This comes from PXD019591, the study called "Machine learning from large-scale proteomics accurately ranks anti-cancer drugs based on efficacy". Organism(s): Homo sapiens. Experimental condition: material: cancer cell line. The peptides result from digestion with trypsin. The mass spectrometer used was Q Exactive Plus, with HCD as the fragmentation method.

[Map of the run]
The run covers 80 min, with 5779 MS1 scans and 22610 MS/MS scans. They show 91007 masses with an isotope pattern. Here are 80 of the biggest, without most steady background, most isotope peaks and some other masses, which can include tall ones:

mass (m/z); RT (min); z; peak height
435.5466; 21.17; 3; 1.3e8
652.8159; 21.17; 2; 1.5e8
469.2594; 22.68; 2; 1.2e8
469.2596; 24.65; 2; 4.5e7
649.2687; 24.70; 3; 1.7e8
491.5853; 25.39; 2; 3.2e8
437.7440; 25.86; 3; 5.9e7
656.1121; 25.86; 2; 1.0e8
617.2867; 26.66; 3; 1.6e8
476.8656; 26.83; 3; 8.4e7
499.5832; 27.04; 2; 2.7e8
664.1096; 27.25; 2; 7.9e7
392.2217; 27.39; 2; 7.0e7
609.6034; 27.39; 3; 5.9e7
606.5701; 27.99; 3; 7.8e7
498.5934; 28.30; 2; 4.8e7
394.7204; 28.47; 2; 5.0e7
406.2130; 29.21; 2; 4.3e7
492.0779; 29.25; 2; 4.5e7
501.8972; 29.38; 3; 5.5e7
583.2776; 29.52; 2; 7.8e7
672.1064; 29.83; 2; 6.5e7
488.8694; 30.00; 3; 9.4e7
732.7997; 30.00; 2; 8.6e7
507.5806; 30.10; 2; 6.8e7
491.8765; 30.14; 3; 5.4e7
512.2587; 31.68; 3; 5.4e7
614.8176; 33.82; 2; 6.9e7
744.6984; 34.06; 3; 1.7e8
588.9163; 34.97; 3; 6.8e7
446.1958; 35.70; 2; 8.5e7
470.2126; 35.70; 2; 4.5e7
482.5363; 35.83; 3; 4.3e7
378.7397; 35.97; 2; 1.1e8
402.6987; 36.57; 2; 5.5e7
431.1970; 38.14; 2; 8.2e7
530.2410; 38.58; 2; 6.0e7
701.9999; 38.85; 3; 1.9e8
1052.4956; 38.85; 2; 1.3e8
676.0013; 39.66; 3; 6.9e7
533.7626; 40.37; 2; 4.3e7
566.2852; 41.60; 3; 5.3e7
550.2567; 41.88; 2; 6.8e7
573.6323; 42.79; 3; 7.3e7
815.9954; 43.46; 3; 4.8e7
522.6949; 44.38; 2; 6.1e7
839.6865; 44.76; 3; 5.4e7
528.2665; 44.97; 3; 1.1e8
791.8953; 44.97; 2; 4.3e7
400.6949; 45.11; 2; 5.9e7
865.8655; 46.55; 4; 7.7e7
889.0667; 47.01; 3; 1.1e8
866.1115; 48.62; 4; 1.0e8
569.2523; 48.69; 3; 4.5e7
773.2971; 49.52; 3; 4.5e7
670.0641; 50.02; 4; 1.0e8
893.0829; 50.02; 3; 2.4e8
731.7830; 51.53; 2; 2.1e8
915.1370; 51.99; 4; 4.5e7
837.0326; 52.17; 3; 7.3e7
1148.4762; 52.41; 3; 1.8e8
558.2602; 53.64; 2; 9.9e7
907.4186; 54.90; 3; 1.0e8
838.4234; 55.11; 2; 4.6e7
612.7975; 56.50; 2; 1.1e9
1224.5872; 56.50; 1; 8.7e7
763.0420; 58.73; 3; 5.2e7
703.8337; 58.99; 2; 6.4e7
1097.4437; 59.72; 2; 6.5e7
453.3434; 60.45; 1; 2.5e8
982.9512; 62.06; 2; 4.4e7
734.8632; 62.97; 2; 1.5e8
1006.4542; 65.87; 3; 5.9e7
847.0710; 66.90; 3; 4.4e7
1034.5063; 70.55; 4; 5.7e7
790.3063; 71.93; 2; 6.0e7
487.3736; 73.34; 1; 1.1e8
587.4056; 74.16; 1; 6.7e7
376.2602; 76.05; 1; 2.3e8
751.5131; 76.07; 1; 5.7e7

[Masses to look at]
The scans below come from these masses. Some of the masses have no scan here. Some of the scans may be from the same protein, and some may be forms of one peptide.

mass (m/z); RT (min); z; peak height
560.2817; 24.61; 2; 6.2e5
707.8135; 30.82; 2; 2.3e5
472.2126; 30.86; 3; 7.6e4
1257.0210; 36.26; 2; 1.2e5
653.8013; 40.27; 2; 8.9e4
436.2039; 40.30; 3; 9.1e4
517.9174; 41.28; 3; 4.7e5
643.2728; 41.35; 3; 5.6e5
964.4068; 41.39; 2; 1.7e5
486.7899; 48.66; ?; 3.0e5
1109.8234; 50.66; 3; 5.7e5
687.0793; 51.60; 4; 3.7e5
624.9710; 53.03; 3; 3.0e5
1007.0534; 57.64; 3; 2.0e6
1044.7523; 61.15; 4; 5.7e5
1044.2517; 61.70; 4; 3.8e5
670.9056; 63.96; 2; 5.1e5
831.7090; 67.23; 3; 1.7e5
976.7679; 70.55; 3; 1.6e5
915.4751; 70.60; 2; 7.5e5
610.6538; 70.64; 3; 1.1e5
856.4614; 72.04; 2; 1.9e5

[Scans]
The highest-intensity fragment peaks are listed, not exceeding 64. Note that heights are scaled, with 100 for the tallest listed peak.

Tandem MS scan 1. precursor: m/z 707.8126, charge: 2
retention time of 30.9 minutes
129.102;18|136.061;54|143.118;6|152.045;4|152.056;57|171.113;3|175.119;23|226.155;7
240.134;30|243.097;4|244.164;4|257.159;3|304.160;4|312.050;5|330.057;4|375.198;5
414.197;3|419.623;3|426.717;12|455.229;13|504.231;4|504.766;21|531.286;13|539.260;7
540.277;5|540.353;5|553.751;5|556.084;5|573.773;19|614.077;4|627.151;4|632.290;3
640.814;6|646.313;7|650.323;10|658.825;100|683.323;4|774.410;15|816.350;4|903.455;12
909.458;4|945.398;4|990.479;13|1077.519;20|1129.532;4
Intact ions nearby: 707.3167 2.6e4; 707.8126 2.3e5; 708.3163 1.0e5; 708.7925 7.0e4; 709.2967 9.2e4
Fragment ions: y1+ +R (175.119), y2+ +E (304.160), y4+ +NI (531.286), y5+ +D (646.313), y6+ +K (774.410), y7+ +E (903.455), y8+ +S (990.479), y9+ +S (1077.519), y9++ (539.260), b2+ +GL (171.113), y10-H3PO4++ (573.773), b3-H3PO4+ (240.134), b5-H3PO4+ (414.197), a2+ (143.118), precursor-H3PO4++ (658.825)
Interpretation: GLS[Phospho]SSEKDNIER
Assignment confidence: confident
Source protein: ZZ-type zinc finger-containing protein 3 (ZZZ3, Q8IYH5)

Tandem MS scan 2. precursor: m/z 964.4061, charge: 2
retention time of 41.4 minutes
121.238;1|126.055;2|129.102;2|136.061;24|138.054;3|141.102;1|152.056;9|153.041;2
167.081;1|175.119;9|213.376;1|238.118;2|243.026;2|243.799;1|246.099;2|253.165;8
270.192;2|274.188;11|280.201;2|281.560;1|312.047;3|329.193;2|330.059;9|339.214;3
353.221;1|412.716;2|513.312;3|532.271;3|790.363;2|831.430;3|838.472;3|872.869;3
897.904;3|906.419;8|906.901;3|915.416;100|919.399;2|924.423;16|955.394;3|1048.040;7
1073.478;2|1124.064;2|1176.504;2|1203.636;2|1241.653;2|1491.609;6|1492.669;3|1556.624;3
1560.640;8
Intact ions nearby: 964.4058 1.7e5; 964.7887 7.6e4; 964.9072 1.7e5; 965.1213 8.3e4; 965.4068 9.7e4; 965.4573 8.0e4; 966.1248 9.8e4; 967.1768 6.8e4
Fragment ions: y1+ +R (175.119), y2+ +V (274.188), y4+ +EE (532.271), y6+ +EE (790.363), y7+ +E (919.399), y9+ +QE (1176.504), y11+ +WE (1491.609), b2+ +LR (270.192), y12-H3PO4+ (1560.640), b2-NH3+ (253.165), b3-H3PO4+ (339.214), b12-H3PO4+ (1556.624), precursor-H3PO4++ (915.416), precursor-H2O++ (955.394)
Interpretation: LRS[Phospho]WEQEEEEEEVR
Assignment confidence: confident
Source protein: Apolipoprotein B receptor (APOBR, Q0VD83)

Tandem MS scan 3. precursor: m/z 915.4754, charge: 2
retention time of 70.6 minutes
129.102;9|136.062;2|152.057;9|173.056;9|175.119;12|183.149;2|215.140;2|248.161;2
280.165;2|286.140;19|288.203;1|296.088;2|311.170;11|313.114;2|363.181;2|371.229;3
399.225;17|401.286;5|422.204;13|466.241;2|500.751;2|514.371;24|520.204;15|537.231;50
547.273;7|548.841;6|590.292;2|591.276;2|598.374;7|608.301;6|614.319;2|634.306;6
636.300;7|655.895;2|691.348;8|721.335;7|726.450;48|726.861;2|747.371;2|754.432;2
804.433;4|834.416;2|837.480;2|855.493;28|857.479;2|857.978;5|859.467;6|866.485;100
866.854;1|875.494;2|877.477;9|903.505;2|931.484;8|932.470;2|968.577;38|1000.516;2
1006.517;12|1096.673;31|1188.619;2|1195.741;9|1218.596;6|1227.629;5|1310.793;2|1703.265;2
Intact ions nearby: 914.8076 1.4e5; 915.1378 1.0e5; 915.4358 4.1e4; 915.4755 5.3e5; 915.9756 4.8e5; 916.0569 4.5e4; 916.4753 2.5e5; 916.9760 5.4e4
Fragment ions: y1+ +R (175.119), y2+ +L (288.203), y3+ +L (401.286), y4+ +I (514.371), y6+ +PD (726.450), y7+ +E (855.493), y8+ +L (968.577), y9+ +K (1096.673), y9++ (548.841), y10+ +V (1195.741), y10++ (598.374), y7-H2O+ (837.480), y13-H3PO4++ (754.432), b4-H3PO4+ (422.204), b5-H3PO4+ (537.231), b6-H3PO4+ (636.300), b8-H3PO4+ (877.477), b9-H3PO4+ (1006.517), b11-H3PO4+ (1218.596), precursor-H3PO4++ (866.485), internal KLE (371.229)
Interpretation: [Gln->pyro-Glu]-QIS[Phospho]QDVKLEPDILLR
Assignment confidence: confident
Source protein: AMP deaminase 2 (AMPD2, Q01433)

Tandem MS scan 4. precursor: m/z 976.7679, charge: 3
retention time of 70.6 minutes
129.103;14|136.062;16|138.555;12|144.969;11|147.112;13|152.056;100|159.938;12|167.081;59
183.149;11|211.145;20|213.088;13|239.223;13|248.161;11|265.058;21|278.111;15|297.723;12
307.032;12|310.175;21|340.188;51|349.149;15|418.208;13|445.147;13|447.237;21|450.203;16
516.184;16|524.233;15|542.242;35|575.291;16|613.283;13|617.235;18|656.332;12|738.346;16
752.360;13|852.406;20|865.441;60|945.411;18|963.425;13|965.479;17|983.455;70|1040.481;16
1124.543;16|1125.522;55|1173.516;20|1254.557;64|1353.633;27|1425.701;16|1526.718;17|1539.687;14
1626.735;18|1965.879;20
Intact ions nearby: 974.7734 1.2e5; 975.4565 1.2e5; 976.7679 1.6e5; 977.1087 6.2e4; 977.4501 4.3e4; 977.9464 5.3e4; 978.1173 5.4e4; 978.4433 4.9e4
Fragment ions: y1+ +K (147.112), y2+ +Y (310.175), y3+ +H (447.237), y4+ +Q (575.291), y5+ +Y (738.346), y6+ +N (852.406), y7+ +L (965.479), y8+ +C[Carbamidomethyl] (1125.522), y9+ +E (1254.557), y10+ +V (1353.633), y12+ +DA (1539.687), y13+ +S (1626.735), y16+ +PLE (1965.879), y16++ (983.455), b2+ +PS[Phospho] (265.058), b9+ (963.425), y1-H2O+ (129.103), b2-H3PO4+ (167.081), b4-H2O+ (445.147), b5-H2O+ (516.184), b6-H2O+ (617.235), b8-H3PO4+ (752.360), b9-H3PO4+ (865.441), b9-H2O+ (945.411), internal LP-CO (183.149), internal LP (211.145), internal NY (278.111), internal PLE (340.188), internal PLESD (542.242), internal PLESDA (613.283)
Interpretation: PS[Phospho]PTATSQLPLESDAVEC[Carbamidomethyl]LNYQHYK
Assignment confidence: fairly confident
Source protein: Heterogeneous nuclear ribonucleoprotein K (HNRNPK, P61978)

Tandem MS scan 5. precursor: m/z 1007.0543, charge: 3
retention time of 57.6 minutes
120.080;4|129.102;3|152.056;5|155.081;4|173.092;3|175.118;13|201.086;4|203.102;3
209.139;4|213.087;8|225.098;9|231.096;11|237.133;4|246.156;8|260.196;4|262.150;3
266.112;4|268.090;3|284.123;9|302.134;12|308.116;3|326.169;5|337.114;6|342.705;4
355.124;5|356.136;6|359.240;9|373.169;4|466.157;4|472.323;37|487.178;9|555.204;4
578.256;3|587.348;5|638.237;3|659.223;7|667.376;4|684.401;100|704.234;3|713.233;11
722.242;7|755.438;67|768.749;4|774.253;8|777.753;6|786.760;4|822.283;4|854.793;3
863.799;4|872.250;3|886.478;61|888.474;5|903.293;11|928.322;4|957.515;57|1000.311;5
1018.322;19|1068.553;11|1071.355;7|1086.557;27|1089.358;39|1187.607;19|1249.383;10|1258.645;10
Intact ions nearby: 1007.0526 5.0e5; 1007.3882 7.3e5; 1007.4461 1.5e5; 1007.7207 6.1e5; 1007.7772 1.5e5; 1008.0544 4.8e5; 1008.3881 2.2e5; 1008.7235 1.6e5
Fragment ions: y1+ +R (175.118), y2+ +A (246.156), y3+ +L (359.240), y4+ +I (472.323), y5+ +D (587.348), y6+ +P (684.401), y6++ (342.705), y7+ +A (755.438), y8+ +M (886.478), y9+ +A (957.515), y10+ +E (1086.557), y11+ +T (1187.607), y12+ +A (1258.645), b2+ +HS (225.098), b3+ +M (356.136), b4+ +M (487.178), b6+ +GD (659.223), b7+ +D (774.253), b8+ +E (903.293), b9+ +D (1018.322), b10+ +A (1089.358), b11+ +C[Carbamidomethyl] (1249.383), y6-NH3+ (667.376), y10-H2O+ (1068.553), b9-H2O+ (1000.311), b10-H2O+ (1071.355), b15-H2O++ (872.250), internal AT-H2O (155.081), internal AT (173.092), internal EA (201.086), internal TE-CO (203.102), internal PD (213.087), internal TE (231.096), internal APD (284.123), internal EAT (302.134), internal PDI (326.169), internal ATEA (373.169)
Interpretation: HSMMGDDEDAC[Carbamidomethyl]SDT[Phospho]EATEAMAPDILAR
Assignment confidence: tentative
Could also be: HSMMGDDEDAC[Carbamidomethyl]S[Phospho]DTEATEAMAPDILAR (tentative)
Source protein: Protein phosphatase inhibitor 2 (PPP1R2, P41236)

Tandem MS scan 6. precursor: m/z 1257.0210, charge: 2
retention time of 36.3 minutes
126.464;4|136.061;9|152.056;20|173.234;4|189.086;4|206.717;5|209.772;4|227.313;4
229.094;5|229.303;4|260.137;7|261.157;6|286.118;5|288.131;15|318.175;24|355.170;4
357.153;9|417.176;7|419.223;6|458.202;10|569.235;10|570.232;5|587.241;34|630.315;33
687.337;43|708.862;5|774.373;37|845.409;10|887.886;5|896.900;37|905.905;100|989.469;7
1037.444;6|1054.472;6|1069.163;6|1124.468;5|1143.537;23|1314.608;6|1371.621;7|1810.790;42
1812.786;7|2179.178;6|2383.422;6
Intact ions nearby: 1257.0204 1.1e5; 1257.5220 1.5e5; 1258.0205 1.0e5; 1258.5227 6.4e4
Fragment ions: y3+ +GGK (261.157), y4+ +G (318.175), y5+ +T (419.223), y8+ +PGG (630.315), y9+ +G (687.337), y10+ +S (774.373), y11+ +A (845.409), y13+ +GS (989.469), y15+ +PG (1143.537), y18+ +GGG (1314.608), y19+ +G (1371.621), y26+ (1810.790), y26++ (905.905), b2+ +TS (189.086), y26-H2O++ (896.900), internal GGGG (229.094)
Interpretation: TSS[Phospho]FAEPGGGGGGGGGGPGGSASGPGGTGGGK
Assignment confidence: leaning
Could also be: T[Phospho]SSFAEPGGGGGGGGGGPGGSASGPGGTGGGK (doubtful); TS[Phospho]SFAEPGGGGGGGGGGPGGSASGPGGTGGGK (doubtful)
Source protein: Glycogen synthase kinase-3 alpha (GSK3A, P49840)

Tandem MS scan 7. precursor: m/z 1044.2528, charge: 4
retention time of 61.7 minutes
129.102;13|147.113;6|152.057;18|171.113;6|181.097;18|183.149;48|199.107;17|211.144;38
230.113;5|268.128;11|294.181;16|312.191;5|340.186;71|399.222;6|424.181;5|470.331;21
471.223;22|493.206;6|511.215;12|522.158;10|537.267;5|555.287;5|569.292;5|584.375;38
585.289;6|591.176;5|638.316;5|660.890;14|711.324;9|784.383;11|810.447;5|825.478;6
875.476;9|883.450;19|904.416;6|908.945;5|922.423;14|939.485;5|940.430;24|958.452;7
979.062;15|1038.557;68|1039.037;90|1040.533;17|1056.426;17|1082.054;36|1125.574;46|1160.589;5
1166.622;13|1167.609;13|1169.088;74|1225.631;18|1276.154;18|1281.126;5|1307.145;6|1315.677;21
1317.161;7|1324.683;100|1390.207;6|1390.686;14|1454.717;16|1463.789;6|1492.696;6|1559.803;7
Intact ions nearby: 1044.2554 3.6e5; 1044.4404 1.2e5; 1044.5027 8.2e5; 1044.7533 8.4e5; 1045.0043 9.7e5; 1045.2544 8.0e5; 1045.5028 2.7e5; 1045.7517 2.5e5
Fragment ions: y1+ +K (147.113), y4+ +PLL (470.331), y5+ +N (584.375), y11+ (1166.622), y14+ +PTV (1463.789), y15++ +R (810.447), y17++ +EE (939.485), y19++ +PT (1038.557), y20++ +S (1082.054), y21++ +S (1125.574), y22++ +S (1169.088), y23++ +L (1225.631), y24++ +T (1276.154), y25++ +P (1324.683), y25+++ (883.450), y26++ +M (1390.207), y27++ +E (1454.717), y29++ +PI (1559.803), b10+ (1056.426), y1-H2O+ (129.102), y22-NH3++ (1160.589), y25-H2O++ (1315.677), b5-H2O+ (522.158), b10-H3PO4+ (958.452), b25-H3PO4++ (1307.145), internal PT-CO (171.113), internal PT-H2O (181.097), internal PI-CO (183.149), internal PT (199.107), internal PI (211.144), internal TQ (230.113), internal PTL-H2O (294.181), internal PTL (312.191), internal PIE (340.186), internal PTLS (399.222)
Interpretation: SSS[Phospho]PTSSLTQPIEMPTLSSSPTEERPTVGPGQQDNPLLK
Assignment confidence: tentative
Could also be: SS[Phospho]SPTSSLTQPIEMPTLSSSPTEERPTVGPGQQDNPLLK (doubtful); S[Phospho]SSPTSSLTQPIEMPTLSSSPTEERPTVGPGQQDNPLLK (doubtful); SSSPTSS[Phospho]LTQPIEMPTLSSSPTEERPTVGPGQQDNPLLK (doubtful)
Source protein: Lysine-specific demethylase 3B (KDM3B, Q7LBC6), if the peptide is right

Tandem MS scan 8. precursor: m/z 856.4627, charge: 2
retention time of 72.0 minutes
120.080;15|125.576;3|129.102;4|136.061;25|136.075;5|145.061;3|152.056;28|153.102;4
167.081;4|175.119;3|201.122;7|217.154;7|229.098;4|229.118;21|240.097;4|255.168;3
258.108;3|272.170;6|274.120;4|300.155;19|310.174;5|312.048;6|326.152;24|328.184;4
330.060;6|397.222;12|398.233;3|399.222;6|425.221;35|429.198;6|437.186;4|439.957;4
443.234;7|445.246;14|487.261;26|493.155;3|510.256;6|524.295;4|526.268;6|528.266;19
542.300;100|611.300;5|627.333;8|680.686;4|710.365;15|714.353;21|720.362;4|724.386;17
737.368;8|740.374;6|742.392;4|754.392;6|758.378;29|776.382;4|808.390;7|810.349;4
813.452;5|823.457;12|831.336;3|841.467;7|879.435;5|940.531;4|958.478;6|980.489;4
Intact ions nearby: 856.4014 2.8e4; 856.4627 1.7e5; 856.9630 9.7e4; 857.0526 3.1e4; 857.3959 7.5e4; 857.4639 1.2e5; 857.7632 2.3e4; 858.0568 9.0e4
Fragment ions: y2+ +VV (217.154), y4+ +PM (445.246), y5+ +P (542.300), b2+ +EV (229.118), b3+ +V (328.184), b5+ +EA (528.266), b6+ +V (627.333), b8+ +TI (841.467), b9+ +V (940.531), b3-H2O+ (310.174), b5-H2O+ (510.256), b7-H2O+ (710.365), b8-H2O+ (823.457), a2+ (201.122), internal VEA (300.155), internal PPM (326.152), internal VVEA (399.222), internal PPMV (425.221)
Interpretation: EVVEAVTIVETPPMVV
Assignment confidence: confident
Source protein: Large ribosomal subunit protein uL3 (RPL3, P39023)

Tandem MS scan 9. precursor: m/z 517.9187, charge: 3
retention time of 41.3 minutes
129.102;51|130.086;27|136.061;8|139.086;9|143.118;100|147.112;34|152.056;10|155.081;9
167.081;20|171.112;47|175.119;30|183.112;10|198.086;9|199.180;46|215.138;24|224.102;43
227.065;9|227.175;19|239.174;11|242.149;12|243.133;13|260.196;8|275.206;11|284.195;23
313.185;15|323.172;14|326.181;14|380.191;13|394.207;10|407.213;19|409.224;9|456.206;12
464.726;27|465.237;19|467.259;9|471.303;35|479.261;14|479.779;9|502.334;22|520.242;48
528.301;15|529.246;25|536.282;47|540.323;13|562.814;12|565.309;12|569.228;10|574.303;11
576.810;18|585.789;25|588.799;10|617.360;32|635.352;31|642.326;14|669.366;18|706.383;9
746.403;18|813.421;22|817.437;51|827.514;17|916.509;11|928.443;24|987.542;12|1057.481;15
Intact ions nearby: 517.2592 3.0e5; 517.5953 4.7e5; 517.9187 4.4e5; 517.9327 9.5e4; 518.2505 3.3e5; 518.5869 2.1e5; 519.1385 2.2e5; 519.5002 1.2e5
Fragment ions: y1+ +R (175.119), y4+ +PAK (471.303), y8++ (456.206), b2+ +GI (171.112), b3+ +L (284.195), y5-H3PO4+ (540.323), y6-H3PO4+ (669.366), y8-H3PO4+ (813.421), y8-H3PO4++ (407.213), y9-H3PO4+ (928.443), y9-H3PO4++ (464.726), y10-H3PO4+ (1057.481), y10-H3PO4++ (529.246), y10-H2O++ (569.228), y11-H3PO4++ (585.789), y12-H3PO4++ (642.326), a2+ (143.118)
Interpretation: GILLEDGSES[Phospho]PAKR
Assignment confidence: confident
Source protein: Retinoblastoma-like protein 2 (RBL2, Q08999)

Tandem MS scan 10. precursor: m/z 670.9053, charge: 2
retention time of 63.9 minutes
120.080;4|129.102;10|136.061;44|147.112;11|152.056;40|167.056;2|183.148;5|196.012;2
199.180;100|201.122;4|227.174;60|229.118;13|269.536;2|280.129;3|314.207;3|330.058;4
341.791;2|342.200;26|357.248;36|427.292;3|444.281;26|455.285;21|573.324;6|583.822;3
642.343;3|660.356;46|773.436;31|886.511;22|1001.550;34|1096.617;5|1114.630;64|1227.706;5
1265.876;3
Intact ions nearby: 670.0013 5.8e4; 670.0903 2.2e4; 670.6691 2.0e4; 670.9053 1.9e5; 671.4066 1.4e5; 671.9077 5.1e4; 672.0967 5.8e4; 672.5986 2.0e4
Fragment ions: y1+ +K (147.112), y3+ +PI (357.248), y4+ +S (444.281), y5+ +E (573.324), y6+ +S (660.356), y7+ +I (773.436), y8+ +L (886.511), y9+ +D (1001.550), y10+ +L (1114.630), y11+ +I (1227.706), b2+ +II (227.174), b4+ +LD (455.285), y1-H2O+ (129.102), y6-H2O+ (642.343), y10-H2O+ (1096.617), a2+ (199.180), a4+ (427.292), internal IS (201.122), internal LD (229.118), internal LIS (314.207), internal ILD (342.200)
Interpretation: IILDLISESPIK
Assignment confidence: confident
Source protein: Heterogeneous nuclear ribonucleoprotein K (HNRNPK, P61978)

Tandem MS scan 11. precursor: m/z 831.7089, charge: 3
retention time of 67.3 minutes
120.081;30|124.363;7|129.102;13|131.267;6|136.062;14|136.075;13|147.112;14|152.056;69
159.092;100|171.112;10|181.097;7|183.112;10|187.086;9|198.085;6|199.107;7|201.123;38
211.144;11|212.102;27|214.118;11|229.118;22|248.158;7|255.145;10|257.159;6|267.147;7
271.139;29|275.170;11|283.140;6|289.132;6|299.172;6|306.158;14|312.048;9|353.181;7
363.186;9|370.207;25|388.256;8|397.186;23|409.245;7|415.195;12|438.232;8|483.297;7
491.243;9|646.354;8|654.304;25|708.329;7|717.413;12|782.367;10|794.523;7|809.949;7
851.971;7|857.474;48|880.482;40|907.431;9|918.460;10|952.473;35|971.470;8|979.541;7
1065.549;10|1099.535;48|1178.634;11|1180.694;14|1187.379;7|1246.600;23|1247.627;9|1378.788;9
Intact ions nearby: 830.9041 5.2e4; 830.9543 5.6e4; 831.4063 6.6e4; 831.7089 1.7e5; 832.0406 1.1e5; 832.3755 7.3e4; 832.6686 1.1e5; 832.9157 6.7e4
Fragment ions: y1+ +K (147.112), y2+ +Q (275.170), y3+ +I (388.256), y6+ +TID (717.413), y7+ +Y (880.482), y8+ +V (979.541), b10+ (1187.379), y1-H2O+ (129.102), y2-H2O+ (257.159), Imm-Y (136.075)
Interpretation: NS[Phospho]ITDSQMDDVEVVYTIDIQK
Assignment confidence: doubtful
Could also be: NSITDS[Phospho]QMDDVEVVYTIDIQK (doubtful); NSIT[Phospho]DSQMDDVEVVYTIDIQK (doubtful)
Source protein: BRCA1-A complex subunit Abraxas 1 (ABRAXAS1, Q6UWZ7)

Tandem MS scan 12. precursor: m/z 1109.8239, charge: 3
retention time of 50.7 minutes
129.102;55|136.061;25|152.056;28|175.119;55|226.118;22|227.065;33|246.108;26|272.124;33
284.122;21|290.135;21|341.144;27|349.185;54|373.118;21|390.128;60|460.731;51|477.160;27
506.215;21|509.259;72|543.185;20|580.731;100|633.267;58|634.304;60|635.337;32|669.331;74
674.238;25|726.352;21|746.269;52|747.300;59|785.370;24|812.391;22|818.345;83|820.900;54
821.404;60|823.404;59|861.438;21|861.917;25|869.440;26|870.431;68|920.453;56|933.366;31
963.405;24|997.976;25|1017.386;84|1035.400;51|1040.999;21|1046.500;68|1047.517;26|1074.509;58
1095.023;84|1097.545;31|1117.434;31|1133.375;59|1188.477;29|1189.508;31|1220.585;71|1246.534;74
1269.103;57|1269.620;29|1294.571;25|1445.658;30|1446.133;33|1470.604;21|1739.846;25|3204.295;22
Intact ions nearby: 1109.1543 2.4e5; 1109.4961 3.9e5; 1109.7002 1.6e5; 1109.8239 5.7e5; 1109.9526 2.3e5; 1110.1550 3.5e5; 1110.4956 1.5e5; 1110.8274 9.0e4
Fragment ions: y6+ (674.238), y10+ (1133.375), b5+ (635.337), b7+ +PH (869.440), b14++ (785.370), b15++ +A (820.900), b16+ +V (1739.846), b16++ (870.431), y3-H3PO4+ (290.135), y10-H3PO4+ (1035.400), b15-NH3++ (812.391), b16-H2O++ (861.438), b16-NH3++ (861.917), b15++ 13C (821.404)
Interpretation: KYTELPHGAISEDQAVGPADIPC[Carbamidomethyl]DSTGQTS[Phospho]T selected as M+2
Assignment confidence: doubtful
Could also be: KYTELPHGAISEDQAVGPADIPC[Carbamidomethyl]DSTGQT[Phospho]ST selected as M+2 (doubtful); KYTELPHGAISEDQAVGPADIPC[Carbamidomethyl]DST[Phospho]GQTST selected as M+2 (doubtful); KYTELPHGAISEDQAVGPADIPC[Carbamidomethyl]DS[Phospho]TGQTST selected as M+2 (doubtful)
Source protein: dCTP pyrophosphatase 1 (DCTPP1, Q9H773)

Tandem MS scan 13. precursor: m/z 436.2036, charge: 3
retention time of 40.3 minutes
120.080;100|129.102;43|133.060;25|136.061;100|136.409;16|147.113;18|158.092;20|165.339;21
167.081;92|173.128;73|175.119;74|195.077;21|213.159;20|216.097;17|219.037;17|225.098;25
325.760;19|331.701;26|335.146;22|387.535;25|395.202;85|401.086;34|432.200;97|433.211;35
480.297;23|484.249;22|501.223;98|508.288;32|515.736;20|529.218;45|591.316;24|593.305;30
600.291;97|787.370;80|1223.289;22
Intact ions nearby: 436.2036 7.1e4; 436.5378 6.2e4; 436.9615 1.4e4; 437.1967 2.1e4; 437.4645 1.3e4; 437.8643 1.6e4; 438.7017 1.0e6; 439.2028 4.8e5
Fragment ions: y1+ +R (175.119), y2+ +C[Carbamidomethyl] (335.146), y3+ +P (432.200), b2+ +HS (225.098), b4+ +LG (395.202), b5+ +L (508.288), y1-NH3+ (158.092), y4-H3PO4+ (501.223), y5-H3PO4+ (600.291), b6-H2O+ (591.316)
Interpretation: HSLGLTVS[Phospho]PC[Carbamidomethyl]R
Assignment confidence: confident
Source protein: Uncharacterized protein C14orf93 (C14orf93, Q9H972)

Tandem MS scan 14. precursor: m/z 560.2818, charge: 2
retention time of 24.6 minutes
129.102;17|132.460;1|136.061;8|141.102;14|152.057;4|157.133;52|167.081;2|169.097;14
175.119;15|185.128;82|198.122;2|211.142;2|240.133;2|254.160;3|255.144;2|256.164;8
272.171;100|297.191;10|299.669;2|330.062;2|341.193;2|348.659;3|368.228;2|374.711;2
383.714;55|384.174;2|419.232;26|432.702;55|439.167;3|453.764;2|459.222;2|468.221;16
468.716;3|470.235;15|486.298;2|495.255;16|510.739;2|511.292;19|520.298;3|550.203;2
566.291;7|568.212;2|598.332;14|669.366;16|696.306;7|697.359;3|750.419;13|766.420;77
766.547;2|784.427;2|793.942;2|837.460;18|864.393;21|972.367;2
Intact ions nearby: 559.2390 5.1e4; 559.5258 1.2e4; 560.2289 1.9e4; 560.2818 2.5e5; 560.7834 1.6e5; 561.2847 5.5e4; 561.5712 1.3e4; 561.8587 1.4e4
Fragment ions: y1+ +R (175.119), y2+ +P (272.171), y3+ +S[Phospho] (439.167), y4+ +E (568.212), y5+ +K (696.306), y5++ (348.659), y6++ +A (384.174), y7+ +P (864.393), y7++ (432.702), y8++ +A (468.221), b2+ +AL (185.128), b3+ +A (256.164), y2-H2O+ (254.160), y2-NH3+ (255.144), y3-H3PO4+ (341.193), y4-H3PO4+ (470.235), y4-H2O+ (550.203), y5-H3PO4+ (598.332), y5-H3PO4++ (299.669), y6-H3PO4+ (669.366), y7-H3PO4+ (766.420), y7-H3PO4++ (383.714), y8-H3PO4+ (837.460), y8-H3PO4++ (419.232), b8-H3PO4+ (750.419), a2+ (157.133), precursor-H3PO4++ (511.292), internal AP-CO (141.102), internal AP (169.097), internal APA (240.133), internal PAK (297.191), internal APAK (368.228)
Interpretation: ALAPAKES[Phospho]PR
Assignment confidence: confident
Source protein: Treacle protein (TCOF1, Q13428)

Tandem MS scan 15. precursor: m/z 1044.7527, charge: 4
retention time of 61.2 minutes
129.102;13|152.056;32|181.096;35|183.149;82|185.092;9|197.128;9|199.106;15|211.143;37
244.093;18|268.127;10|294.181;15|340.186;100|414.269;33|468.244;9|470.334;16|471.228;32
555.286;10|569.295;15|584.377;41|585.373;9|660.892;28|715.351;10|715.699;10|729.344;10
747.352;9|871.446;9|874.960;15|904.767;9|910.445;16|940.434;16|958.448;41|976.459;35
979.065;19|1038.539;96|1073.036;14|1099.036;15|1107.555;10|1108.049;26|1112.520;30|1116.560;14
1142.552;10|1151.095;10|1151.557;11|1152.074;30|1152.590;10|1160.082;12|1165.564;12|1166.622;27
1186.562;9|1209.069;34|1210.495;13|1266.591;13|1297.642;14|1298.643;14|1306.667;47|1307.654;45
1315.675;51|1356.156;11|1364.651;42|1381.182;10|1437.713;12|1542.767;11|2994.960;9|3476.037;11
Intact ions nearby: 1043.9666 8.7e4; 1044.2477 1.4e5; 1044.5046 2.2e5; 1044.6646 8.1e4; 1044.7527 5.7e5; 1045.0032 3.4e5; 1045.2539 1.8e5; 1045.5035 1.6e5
Fragment ions: y4+ (470.334), y5+ +N (584.377), y11+ (1166.622), y16++ (874.960), y19++ +PTE (1038.539), y21++ +SS[Phospho] (1165.564), y22++ +S (1209.069), y25++ +PTL (1364.651), b8+ (747.352), b10+ +TQ (976.459), y1-H2O+ (129.102), y21-H3PO4++ (1116.560), y22-H3PO4++ (1160.082), y25-H3PO4++ (1315.675), y25-NH3++ (1356.156), y26-H3PO4++ (1381.182), b3-H2O+ (244.093), b8-H2O+ (729.344), b10-H2O+ (958.448), internal PIE (340.186), internal QPIE (468.244), internal PIEM (471.228)
Interpretation: SSSPTSSLTQPIEMPTLSSS[Phospho]PTEERPTVGPGQQDNPLLK selected as M+2
Assignment confidence: fairly confident
Source protein: Lysine-specific demethylase 3B (KDM3B, Q7LBC6)

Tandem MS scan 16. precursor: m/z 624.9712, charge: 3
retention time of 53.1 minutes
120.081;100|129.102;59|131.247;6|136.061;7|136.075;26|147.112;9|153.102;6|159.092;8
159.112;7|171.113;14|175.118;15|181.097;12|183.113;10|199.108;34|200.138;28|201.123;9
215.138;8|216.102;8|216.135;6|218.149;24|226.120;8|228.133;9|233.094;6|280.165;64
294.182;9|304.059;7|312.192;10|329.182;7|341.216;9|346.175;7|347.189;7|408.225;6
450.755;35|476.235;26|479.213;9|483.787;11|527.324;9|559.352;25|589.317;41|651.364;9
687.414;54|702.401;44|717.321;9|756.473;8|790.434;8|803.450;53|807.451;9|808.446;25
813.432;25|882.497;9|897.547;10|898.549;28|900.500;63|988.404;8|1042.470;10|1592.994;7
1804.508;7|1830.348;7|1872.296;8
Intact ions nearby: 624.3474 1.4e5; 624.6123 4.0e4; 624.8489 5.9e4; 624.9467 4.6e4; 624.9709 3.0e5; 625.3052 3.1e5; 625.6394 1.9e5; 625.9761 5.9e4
Fragment ions: y1+ +K (147.112), y2+ +A (218.149), y3+ +E (347.189), y4+ +E (476.235), y5+ +L (589.317), y6+ +I (702.401), y7+ +T (803.450), y8+ +P (900.500), y8++ (450.755), y1-H2O+ (129.102), y2-H2O+ (200.138), y2-NH3+ (201.123), y3-H2O+ (329.182), y8-H2O+ (882.497), a2+ (159.112), internal PTI-H2O (294.182), internal PTI (312.192), internal TFP (346.175), Imm-F (120.081)
Interpretation: VSKNS[Phospho]ETFPTILEEAK
Assignment confidence: tentative
Could also be: VS[Phospho]KNSETFPTILEEAK (doubtful); VSKNSET[Phospho]FPTILEEAK (doubtful)
Source protein: Protein diaphanous homolog 1 (DIAPH1, O60610)

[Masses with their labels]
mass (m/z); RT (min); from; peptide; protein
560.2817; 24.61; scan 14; ALAPAKES[Phospho]PR; TCOF1
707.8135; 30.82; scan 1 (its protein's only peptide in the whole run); GLS[Phospho]SSEKDNIER; ZZZ3 (rests on one peptide)
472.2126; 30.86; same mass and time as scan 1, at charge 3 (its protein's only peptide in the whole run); GLS[Phospho]SSEKDNIER; ZZZ3 (rests on one peptide)
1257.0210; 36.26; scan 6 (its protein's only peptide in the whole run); TSS[Phospho]FAEPGGGGGGGGGGPGGSASGPGGTGGGK (site uncertain); GSK3A (rests on one peptide)
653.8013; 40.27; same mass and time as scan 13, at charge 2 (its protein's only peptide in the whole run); HSLGLTVS[Phospho]PC[Carbamidomethyl]R; C14orf93 (rests on one peptide)
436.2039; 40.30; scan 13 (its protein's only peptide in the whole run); HSLGLTVS[Phospho]PC[Carbamidomethyl]R; C14orf93 (rests on one peptide)
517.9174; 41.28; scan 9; GILLEDGSES[Phospho]PAKR; RBL2
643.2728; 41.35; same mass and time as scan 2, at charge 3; LRS[Phospho]WEQEEEEEEVR; APOBR
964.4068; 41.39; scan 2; LRS[Phospho]WEQEEEEEEVR; APOBR
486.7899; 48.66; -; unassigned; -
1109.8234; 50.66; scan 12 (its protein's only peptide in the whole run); KYTELPHGAISEDQAVGPADIPC[Carbamidomethyl]DSTGQTS[Phospho]T selected as M+2 (site uncertain); DCTPP1 (rests on one peptide)
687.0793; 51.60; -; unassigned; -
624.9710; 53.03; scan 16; VSKNS[Phospho]ETFPTILEEAK (site uncertain); DIAPH1
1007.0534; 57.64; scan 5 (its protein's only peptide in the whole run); HSMMGDDEDAC[Carbamidomethyl]SDT[Phospho]EATEAMAPDILAR (site uncertain); PPP1R2 (rests on one peptide)
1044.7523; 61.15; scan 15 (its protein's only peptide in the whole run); SSSPTSSLTQPIEMPTLSSS[Phospho]PTEERPTVGPGQQDNPLLK selected as M+2; KDM3B (rests on one peptide)
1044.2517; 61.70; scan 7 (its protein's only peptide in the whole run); SSS[Phospho]PTSSLTQPIEMPTLSSSPTEERPTVGPGQQDNPLLK (only a guess); KDM3B, if the peptide is right (rests on one peptide)
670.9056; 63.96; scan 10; IILDLISESPIK; HNRNPK
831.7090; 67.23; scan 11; NS[Phospho]ITDSQMDDVEVVYTIDIQK (site uncertain); ABRAXAS1
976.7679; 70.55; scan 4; PS[Phospho]PTATSQLPLESDAVEC[Carbamidomethyl]LNYQHYK; HNRNPK
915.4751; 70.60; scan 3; [Gln->pyro-Glu]-QIS[Phospho]QDVKLEPDILLR; AMPD2
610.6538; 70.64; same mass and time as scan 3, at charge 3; [Gln->pyro-Glu]-QIS[Phospho]QDVKLEPDILLR; AMPD2
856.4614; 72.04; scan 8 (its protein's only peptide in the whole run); EVVEAVTIVETPPMVV; RPL3 (rests on one peptide)

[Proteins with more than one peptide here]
- Scans 4 and 10: 2 peptides of Heterogeneous nuclear ribonucleoprotein K (HNRNPK, P61978). These scans cover residues 115-139 and 208-219 of its 463 residues.